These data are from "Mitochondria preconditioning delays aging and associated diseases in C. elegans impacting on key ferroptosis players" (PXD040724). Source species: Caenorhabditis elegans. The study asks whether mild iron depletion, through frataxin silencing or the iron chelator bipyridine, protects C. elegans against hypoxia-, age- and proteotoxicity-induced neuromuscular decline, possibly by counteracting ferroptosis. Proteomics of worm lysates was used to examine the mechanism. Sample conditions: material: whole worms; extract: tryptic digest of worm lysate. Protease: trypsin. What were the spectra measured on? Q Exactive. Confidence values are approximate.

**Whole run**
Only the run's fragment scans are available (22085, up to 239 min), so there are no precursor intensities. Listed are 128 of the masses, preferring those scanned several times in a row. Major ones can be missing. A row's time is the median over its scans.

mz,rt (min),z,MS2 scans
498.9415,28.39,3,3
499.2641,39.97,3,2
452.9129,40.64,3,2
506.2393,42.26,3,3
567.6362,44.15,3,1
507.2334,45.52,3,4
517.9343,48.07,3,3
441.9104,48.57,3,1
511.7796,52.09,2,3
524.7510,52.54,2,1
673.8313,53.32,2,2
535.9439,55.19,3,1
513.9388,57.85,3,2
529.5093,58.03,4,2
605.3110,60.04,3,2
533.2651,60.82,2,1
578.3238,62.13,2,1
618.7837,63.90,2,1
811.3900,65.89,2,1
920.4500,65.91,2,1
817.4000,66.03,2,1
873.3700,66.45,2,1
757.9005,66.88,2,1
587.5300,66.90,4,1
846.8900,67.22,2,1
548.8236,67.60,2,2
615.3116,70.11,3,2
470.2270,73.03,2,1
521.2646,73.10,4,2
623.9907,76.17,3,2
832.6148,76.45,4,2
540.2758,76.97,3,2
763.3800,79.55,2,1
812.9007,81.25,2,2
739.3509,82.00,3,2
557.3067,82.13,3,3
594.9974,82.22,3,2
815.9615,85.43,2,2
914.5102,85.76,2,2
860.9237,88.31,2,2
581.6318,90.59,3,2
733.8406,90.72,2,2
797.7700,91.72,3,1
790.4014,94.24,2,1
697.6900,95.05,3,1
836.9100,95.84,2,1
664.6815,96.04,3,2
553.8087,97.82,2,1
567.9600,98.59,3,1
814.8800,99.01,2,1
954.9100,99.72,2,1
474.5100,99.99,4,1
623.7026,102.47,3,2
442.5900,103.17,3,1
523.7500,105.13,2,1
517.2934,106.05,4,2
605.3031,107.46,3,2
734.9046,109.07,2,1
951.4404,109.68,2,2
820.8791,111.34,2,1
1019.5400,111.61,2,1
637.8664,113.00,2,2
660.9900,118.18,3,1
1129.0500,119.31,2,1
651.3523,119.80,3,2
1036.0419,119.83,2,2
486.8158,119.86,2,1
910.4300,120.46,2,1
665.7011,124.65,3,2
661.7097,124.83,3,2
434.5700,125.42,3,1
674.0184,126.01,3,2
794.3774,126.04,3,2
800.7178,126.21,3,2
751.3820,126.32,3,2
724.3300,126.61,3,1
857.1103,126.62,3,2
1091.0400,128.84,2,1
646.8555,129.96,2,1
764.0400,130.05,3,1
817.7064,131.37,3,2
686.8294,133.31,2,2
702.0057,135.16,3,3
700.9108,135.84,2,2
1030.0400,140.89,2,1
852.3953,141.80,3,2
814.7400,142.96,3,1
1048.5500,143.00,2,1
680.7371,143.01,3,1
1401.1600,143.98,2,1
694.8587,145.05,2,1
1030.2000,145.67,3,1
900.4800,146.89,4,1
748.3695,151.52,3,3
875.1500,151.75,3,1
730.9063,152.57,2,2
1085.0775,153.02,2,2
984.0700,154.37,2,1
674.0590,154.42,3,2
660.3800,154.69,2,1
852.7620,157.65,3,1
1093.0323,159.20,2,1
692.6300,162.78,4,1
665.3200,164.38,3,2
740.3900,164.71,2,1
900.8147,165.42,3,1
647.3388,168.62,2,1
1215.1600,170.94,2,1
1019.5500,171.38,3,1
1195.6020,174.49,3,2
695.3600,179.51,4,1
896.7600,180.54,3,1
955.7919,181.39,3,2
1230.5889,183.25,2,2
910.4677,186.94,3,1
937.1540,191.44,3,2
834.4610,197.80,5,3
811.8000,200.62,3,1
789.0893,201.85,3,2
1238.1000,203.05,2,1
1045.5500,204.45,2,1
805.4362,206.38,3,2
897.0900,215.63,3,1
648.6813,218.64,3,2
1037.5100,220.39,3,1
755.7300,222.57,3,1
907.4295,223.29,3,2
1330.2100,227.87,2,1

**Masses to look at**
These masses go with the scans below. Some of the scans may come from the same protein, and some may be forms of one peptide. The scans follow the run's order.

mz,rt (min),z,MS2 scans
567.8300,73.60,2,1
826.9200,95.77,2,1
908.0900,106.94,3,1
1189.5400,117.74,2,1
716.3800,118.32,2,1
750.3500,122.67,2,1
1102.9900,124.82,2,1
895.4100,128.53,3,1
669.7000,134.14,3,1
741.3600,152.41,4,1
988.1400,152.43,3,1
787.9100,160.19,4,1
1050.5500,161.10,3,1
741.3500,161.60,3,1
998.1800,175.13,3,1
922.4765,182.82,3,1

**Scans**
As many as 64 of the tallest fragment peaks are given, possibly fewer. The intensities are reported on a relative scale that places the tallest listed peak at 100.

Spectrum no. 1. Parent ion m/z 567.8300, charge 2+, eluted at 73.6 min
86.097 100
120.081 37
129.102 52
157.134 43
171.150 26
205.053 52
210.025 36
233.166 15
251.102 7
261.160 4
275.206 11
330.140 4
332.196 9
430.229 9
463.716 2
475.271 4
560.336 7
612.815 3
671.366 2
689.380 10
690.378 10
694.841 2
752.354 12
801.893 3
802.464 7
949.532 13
Peak labels:
m/z 275.206: y(2)
m/z 560.336: y(5)
m/z 689.380: y(6)
m/z 802.464: y(7)
m/z 949.532: y(8)
m/z 475.271: y(8)^2
m/z 332.196: b(3)
m/z 129.102: y(1)-H2O
m/z 671.366: y(6)-H2O
m/z 157.134: a(2)
m/z 233.166: IF-CO internal
m/z 261.160: IF internal
m/z 86.097: immonium L/I
m/z 120.081: immonium F
m/z 690.378: y(6) M+1
Leading candidate: AIFLEGLDKK at M+1 (highly likely)

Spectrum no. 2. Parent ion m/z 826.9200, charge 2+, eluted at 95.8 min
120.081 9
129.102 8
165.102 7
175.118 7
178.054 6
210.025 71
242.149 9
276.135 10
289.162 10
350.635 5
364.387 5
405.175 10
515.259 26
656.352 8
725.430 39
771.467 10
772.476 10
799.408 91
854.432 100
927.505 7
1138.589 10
Peak labels:
m/z 175.118: y(1)
m/z 289.162: y(2)
m/z 515.259: y(4)
m/z 854.432: y(7)
m/z 799.408: b(6)
m/z 1138.589: b(9)
Leading candidate: WRLEVDPIEPENR (highly likely)
Protein: Glycogen [starch] synthase (gsy-1, Q9U2D9)

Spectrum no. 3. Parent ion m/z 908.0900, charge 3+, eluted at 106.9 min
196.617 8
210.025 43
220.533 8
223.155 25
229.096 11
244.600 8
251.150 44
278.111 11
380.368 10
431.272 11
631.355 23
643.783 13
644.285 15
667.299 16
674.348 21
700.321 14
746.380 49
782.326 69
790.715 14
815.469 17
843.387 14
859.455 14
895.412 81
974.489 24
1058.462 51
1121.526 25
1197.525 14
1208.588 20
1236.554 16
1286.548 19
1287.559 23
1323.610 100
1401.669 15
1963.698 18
Peak labels:
m/z 431.272: y(4)
m/z 631.355: y(6)
m/z 746.380: y(7)
m/z 859.455: y(8)
m/z 974.489: y(9)
m/z 1208.588: y(11)
m/z 1323.610: y(12)
m/z 1236.554: y(23)^2
m/z 251.150: b(2)
m/z 667.299: b(7)
m/z 782.326: b(8)
m/z 895.412: b(9)
m/z 1058.462: b(10)
m/z 1286.548: b(12)
m/z 643.783: b(12)^2
m/z 700.321: b(13)^2
m/z 223.155: a(2)
m/z 278.111: YN internal
m/z 644.285: b(12)^2 M+1
m/z 1287.559: b(12) M+1
Leading candidate: HLC[Carbamidomethyl]AGGADLYNNLDSFDLDAEAGKR (almost certain)
Protein: Glycogen [starch] synthase (gsy-1, Q9U2D9)

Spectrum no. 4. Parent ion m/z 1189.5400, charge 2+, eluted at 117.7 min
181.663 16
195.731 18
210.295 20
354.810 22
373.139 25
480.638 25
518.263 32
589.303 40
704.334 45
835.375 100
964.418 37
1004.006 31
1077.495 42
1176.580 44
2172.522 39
Peak labels:
m/z 518.263: y(5)
m/z 589.303: y(6)
m/z 704.334: y(7)
m/z 835.375: y(8)
m/z 964.418: y(9)
m/z 1077.495: y(10)
m/z 1176.580: y(11)
m/z 373.139: AGED internal
Leading candidate: TIAGEDLDEEEVLEMDAGQSAR (highly likely)
Protein: Glycogen [starch] synthase (gsy-1, Q9U2D9)

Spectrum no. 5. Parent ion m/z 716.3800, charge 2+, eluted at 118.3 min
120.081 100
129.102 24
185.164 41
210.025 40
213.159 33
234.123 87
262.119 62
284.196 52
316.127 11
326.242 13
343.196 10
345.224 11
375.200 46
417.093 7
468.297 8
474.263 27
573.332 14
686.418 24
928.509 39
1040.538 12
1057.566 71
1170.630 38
Peak labels:
m/z 345.224: y(3)
m/z 474.263: y(4)
m/z 573.332: y(5)
m/z 686.418: y(6)
m/z 928.509: y(8)
m/z 1057.566: y(9)
m/z 1170.630: y(10)
m/z 262.119: b(2)
m/z 375.200: b(3)
m/z 1040.538: y(9)-NH3
m/z 234.123: a(2)
m/z 185.164: LV-CO internal
m/z 213.159: LV internal
m/z 120.081: immonium F
Leading candidate: NFIENQLVEIGR (almost certain)
Protein: Large ribosomal subunit protein mL43 (mrpl-34, O02220)

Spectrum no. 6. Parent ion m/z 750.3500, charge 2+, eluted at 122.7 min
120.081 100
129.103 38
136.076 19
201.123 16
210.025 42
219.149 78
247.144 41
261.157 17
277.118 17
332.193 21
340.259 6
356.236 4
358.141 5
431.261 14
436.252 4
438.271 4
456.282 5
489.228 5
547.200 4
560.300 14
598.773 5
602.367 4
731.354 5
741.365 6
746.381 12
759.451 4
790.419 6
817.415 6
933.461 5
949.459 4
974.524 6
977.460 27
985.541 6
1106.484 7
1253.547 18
Peak labels:
m/z 261.157: y(2)
m/z 332.193: y(3)
m/z 431.261: y(4)
m/z 560.300: y(5)
m/z 746.381: y(6)
m/z 817.415: y(7)
m/z 977.460: y(8)
m/z 489.228: y(8)^2
m/z 1106.484: y(9)
m/z 1253.547: y(10)
m/z 247.144: b(2)
m/z 129.103: y(1)-H2O
m/z 219.149: a(2)
m/z 277.118: FE internal
m/z 547.200: EC[Carbamidomethyl]AW internal
m/z 120.081: immonium F
Leading candidate: FVFEC[Carbamidomethyl]AWEVANK (almost certain)
Protein: Glycogen [starch] synthase (gsy-1, Q9U2D9)

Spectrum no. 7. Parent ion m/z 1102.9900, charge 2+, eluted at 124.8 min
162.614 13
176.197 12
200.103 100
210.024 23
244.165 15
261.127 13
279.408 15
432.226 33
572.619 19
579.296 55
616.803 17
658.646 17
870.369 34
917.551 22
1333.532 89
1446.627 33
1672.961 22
Peak labels:
m/z 432.226: y(4)
m/z 579.296: y(5)
m/z 870.369: y(7)
m/z 1333.532: y(11)
m/z 1446.627: y(12)
m/z 200.103: b(2)
m/z 261.127: y(2)-NH3
Leading candidate: AQISTEELGDQYC[Carbamidomethyl]MFGPMK (highly likely)
Protein: Glycogen [starch] synthase (gsy-1, Q9U2D9)

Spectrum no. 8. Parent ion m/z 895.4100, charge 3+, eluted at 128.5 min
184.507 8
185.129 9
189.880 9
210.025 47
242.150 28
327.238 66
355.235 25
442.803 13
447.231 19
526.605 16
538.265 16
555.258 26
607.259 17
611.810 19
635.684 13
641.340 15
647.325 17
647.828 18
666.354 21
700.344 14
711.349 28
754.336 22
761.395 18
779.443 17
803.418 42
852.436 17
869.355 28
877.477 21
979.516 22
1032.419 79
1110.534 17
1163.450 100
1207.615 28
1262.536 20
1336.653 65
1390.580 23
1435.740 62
Peak labels:
m/z 447.231: y(4)
m/z 607.259: y(5)
m/z 754.336: y(6)
m/z 869.355: y(7)
m/z 1032.419: y(8)
m/z 1163.450: y(9)
m/z 1262.536: y(10)
m/z 1390.580: y(11)
m/z 852.436: b(8)
m/z 555.258: b(10)^2
m/z 611.810: b(11)^2
m/z 647.325: b(12)^2
m/z 711.349: b(13)^2
m/z 185.129: LA internal
m/z 647.828: b(12)^2 M+1
Leading candidate: HKAAEESVQELAQVMYDFC[Carbamidomethyl]GQSR at M+1 (almost certain)
Protein: Glycogen [starch] synthase (gsy-1, Q9U2D9)

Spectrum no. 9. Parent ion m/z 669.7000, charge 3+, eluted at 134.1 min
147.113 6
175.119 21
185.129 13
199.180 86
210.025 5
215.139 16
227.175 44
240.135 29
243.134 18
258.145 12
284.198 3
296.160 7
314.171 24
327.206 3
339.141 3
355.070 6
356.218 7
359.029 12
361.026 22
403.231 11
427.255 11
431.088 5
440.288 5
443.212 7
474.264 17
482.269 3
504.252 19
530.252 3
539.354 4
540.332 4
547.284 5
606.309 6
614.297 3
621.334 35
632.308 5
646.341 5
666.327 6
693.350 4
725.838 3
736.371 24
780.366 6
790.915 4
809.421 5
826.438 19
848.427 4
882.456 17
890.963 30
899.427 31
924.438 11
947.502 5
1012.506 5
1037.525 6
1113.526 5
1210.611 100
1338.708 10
Peak labels:
m/z 175.119: y(1)
m/z 403.231: y(3)
m/z 474.264: y(4)
m/z 621.334: y(5)
m/z 736.371: y(6)
m/z 899.427: y(7)
m/z 1012.506: y(8)
m/z 1210.611: y(10)
m/z 1338.708: y(11)
m/z 790.915: y(13)^2
m/z 826.438: y(14)^2
m/z 890.963: y(15)^2
m/z 947.502: y(16)^2
m/z 227.175: b(2)
m/z 356.218: b(3)
m/z 427.255: b(4)
m/z 540.332: b(5)
m/z 882.456: y(15)-NH3^2
m/z 199.180: a(2)
m/z 185.129: AL internal
m/z 215.139: TI internal
m/z 240.135: EK-H2O internal
m/z 243.134: LE internal
m/z 258.145: EK internal
m/z 296.160: LEA-H2O internal
m/z 314.171: LEA internal
m/z 327.206: KPT internal
m/z 440.288: KPTI internal
m/z 443.212: EALE internal
Leading candidate: ILEALEKPTIYDFAIDR (almost certain)
Protein: Small ribosomal subunit protein mS26 (mrps-26, Q95QS3)

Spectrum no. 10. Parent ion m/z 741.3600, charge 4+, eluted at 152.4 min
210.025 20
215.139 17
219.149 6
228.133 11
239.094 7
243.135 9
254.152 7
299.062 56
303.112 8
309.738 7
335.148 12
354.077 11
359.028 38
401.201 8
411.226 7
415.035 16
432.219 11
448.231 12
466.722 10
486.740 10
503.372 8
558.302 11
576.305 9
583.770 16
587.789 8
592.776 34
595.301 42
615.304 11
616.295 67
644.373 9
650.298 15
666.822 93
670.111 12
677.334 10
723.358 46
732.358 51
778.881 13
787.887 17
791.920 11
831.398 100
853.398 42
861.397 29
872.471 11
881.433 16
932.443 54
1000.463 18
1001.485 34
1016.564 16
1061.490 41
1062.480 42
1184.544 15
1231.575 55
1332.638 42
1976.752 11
Peak labels:
m/z 335.148: y(2)
m/z 448.231: y(3)
m/z 595.301: y(4)
m/z 732.358: y(5)
m/z 861.397: y(6)
m/z 932.443: y(7)
m/z 466.722: y(7)^2
m/z 1061.490: y(8)
m/z 587.789: y(9)^2
m/z 1231.575: y(10)
m/z 616.295: y(10)^2
m/z 1332.638: y(11)
m/z 666.822: y(11)^2
m/z 723.358: y(12)^2
m/z 787.887: y(13)^2
m/z 831.398: y(14)^2
m/z 303.112: b(3)
m/z 853.398: b(8)
m/z 1000.463: b(9)
m/z 1184.544: b(22)^2
m/z 778.881: y(13)-H2O^2
m/z 592.776: b(11)-H2O^2
m/z 215.139: IT internal
m/z 243.135: EI internal
m/z 401.201: EITG internal
Leading candidate: AAC[Carbamidomethyl]QTAHIFTTVSEITGLEAEHFLC[Carbamidomethyl]R (almost certain)
Protein: Glycogen [starch] synthase (gsy-1, Q9U2D9)

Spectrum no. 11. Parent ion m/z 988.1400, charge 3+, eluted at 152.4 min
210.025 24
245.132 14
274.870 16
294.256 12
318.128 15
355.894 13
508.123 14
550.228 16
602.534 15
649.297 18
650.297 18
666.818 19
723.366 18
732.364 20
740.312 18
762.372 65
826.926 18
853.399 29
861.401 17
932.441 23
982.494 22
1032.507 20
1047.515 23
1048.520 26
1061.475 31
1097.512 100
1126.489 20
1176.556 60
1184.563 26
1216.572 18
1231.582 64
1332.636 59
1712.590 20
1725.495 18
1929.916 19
The same neutral mass as scan 10, at another charge and at about the same time. Recurring here: scan 10's y(5), y(6), y(7), y(8), y(10), y(11), y(11)^2 and y(12)^2.
Peak labels:
m/z 732.364: y(5)
m/z 861.401: y(6)
m/z 932.441: y(7)
m/z 1061.475: y(8)
m/z 1231.582: y(10)
m/z 1332.636: y(11)
m/z 666.818: y(11)^2
m/z 723.366: y(12)^2
m/z 740.312: b(7)
m/z 853.399: b(8)
m/z 1184.563: b(22)^2
m/z 318.128: y(2)-NH3
Leading candidate: AAC[Carbamidomethyl]QTAHIFTTVSEITGLEAEHFLC[Carbamidomethyl]R (highly likely)
Protein: Glycogen [starch] synthase (gsy-1, Q9U2D9)

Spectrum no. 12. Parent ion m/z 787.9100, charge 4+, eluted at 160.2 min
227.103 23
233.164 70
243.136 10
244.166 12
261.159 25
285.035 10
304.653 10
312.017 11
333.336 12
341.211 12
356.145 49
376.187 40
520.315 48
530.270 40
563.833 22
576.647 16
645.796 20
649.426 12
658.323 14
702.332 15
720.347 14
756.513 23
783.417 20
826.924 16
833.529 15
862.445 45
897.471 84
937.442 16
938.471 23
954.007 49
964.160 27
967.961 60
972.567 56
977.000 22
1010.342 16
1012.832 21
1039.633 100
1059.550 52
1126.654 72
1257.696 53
Peak labels:
m/z 756.513: y(6)
m/z 1039.633: y(9)
m/z 520.315: y(9)^2
m/z 1126.654: y(10)
m/z 563.833: y(10)^2
m/z 1257.696: y(11)
m/z 261.159: b(2)
m/z 376.187: b(3)
m/z 233.164: a(2)
m/z 783.417: prec-H2O^4
m/z 356.145: EPE internal
Leading candidate: IFDIC[Carbamidomethyl]LQGHLPEPEELMSPADNILLKR (about even)
Protein: Glycogen [starch] synthase (gsy-1, Q9U2D9), if the peptide is right

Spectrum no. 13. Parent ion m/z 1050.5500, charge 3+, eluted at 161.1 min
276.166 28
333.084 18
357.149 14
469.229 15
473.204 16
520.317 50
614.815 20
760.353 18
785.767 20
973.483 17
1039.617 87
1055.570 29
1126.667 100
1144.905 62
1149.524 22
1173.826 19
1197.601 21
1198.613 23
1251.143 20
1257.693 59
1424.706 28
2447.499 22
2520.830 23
Peak labels:
m/z 1039.617: y(9)
m/z 520.317: y(9)^2
m/z 1126.667: y(10)
m/z 1257.693: y(11)
m/z 1197.601: b(10)
m/z 469.229: PEEL internal
m/z 1198.613: b(10) M+1
Leading candidate: IFDIC[Carbamidomethyl]LQGHLPEPEELMSPADNILLKR at M+1 (about even)
Protein: Glycogen [starch] synthase (gsy-1, Q9U2D9), if the peptide is right

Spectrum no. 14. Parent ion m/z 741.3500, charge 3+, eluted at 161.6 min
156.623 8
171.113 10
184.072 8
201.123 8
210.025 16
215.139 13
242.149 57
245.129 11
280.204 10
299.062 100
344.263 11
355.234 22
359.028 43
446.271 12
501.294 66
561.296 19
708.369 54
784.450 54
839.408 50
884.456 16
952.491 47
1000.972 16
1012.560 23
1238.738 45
Peak labels: -
Leading candidate: unidentified

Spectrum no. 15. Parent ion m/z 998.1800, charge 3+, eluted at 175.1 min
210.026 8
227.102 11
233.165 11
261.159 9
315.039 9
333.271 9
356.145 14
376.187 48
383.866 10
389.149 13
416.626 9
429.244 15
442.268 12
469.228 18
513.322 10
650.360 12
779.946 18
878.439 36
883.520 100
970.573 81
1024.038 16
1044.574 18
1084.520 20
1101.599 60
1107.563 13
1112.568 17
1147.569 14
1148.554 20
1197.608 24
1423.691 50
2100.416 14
Peak labels:
m/z 883.520: y(8)
m/z 442.268: y(8)^2
m/z 970.573: y(9)
m/z 1101.599: y(10)
m/z 261.159: b(2)
m/z 376.187: b(3)
m/z 1084.520: b(9)
m/z 1197.608: b(10)
m/z 1423.691: b(12)
m/z 1107.563: y(20)-NH3^2
m/z 233.165: a(2)
m/z 227.102: PE internal
m/z 356.145: EPE internal
m/z 389.149: DIC[Carbamidomethyl] internal
m/z 469.228: PEEL internal
Leading candidate: IFDIC[Carbamidomethyl]LQGHLPEPEELMSPADNILLK (highly likely)
Protein: Glycogen [starch] synthase (gsy-1, Q9U2D9)

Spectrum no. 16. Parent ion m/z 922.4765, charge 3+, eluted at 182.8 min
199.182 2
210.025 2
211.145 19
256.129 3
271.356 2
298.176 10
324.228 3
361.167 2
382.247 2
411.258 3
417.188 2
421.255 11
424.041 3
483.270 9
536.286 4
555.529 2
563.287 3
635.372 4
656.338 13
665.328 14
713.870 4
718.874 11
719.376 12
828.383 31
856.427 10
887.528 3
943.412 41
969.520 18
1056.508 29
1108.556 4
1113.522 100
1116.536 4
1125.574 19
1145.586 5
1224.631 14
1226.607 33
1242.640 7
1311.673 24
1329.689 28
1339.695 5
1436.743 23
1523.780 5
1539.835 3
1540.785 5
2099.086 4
Peak labels:
m/z 421.255: y(3)
m/z 536.286: y(4)
m/z 665.328: y(5)
m/z 828.383: y(6)
m/z 943.412: y(7)
m/z 1056.508: y(8)
m/z 1113.522: y(9)
m/z 1226.607: y(10)
m/z 1339.695: y(11)
m/z 1436.743: y(12)
m/z 718.874: y(12)^2
m/z 1523.780: y(13)
m/z 483.270: b(4)
m/z 856.427: b(7)
m/z 969.520: b(8)
m/z 1242.640: b(11)
m/z 1329.689: b(12)
m/z 713.870: b(13)^2
m/z 1539.835: b(14)
m/z 1125.574: b(10)-H2O
m/z 563.287: b(10)-H2O^2
m/z 1224.631: b(11)-H2O
m/z 1311.673: b(12)-H2O
m/z 656.338: b(12)-H2O^2
m/z 211.145: PL internal
m/z 298.176: SPL internal
m/z 324.228: PLI internal
m/z 411.258: SPLI internal
m/z 719.376: y(12)^2 M+1
Leading candidate: VVFHPEFLSSVSPLIGLDYEDFVR (almost certain)
Protein: Glycogen [starch] synthase (gsy-1, Q9U2D9)

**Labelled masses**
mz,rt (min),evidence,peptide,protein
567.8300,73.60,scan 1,AIFLEGLDKK at M+1,-
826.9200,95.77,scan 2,WRLEVDPIEPENR,gsy-1
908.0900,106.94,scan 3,HLC[Carbamidomethyl]AGGADLYNNLDSFDLDAEAGKR,gsy-1
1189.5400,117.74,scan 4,TIAGEDLDEEEVLEMDAGQSAR,gsy-1
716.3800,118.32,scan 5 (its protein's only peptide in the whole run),NFIENQLVEIGR,mrpl-34 (rests on one peptide)
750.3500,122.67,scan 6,FVFEC[Carbamidomethyl]AWEVANK,gsy-1
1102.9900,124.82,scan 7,AQISTEELGDQYC[Carbamidomethyl]MFGPMK,gsy-1
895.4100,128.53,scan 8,HKAAEESVQELAQVMYDFC[Carbamidomethyl]GQSR at M+1,gsy-1
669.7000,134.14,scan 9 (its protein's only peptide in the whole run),ILEALEKPTIYDFAIDR,mrps-26 (rests on one peptide)
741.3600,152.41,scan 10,AAC[Carbamidomethyl]QTAHIFTTVSEITGLEAEHFLC[Carbamidomethyl]R,gsy-1
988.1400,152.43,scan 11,AAC[Carbamidomethyl]QTAHIFTTVSEITGLEAEHFLC[Carbamidomethyl]R,gsy-1
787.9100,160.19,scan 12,IFDIC[Carbamidomethyl]LQGHLPEPEELMSPADNILLKR (uncertain),"gsy-1, if the peptide is right"
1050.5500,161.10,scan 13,IFDIC[Carbamidomethyl]LQGHLPEPEELMSPADNILLKR at M+1 (uncertain),"gsy-1, if the peptide is right"
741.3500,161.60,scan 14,unknown,-
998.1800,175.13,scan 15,IFDIC[Carbamidomethyl]LQGHLPEPEELMSPADNILLK,gsy-1
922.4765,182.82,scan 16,VVFHPEFLSSVSPLIGLDYEDFVR,gsy-1

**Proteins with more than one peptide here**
- Scans 2, 3, 4, 6, 7, 8, 10, 11, 15 and 16: 9 peptides of Glycogen [starch] synthase (gsy-1, Q9U2D9). These scans cover residues 19-40, 45-56, 68-86, 90-102, 230-254, 265-290, 426-451, 496-519 and 578-600 of its 672 residues. Scans 12 and 13 may belong here too.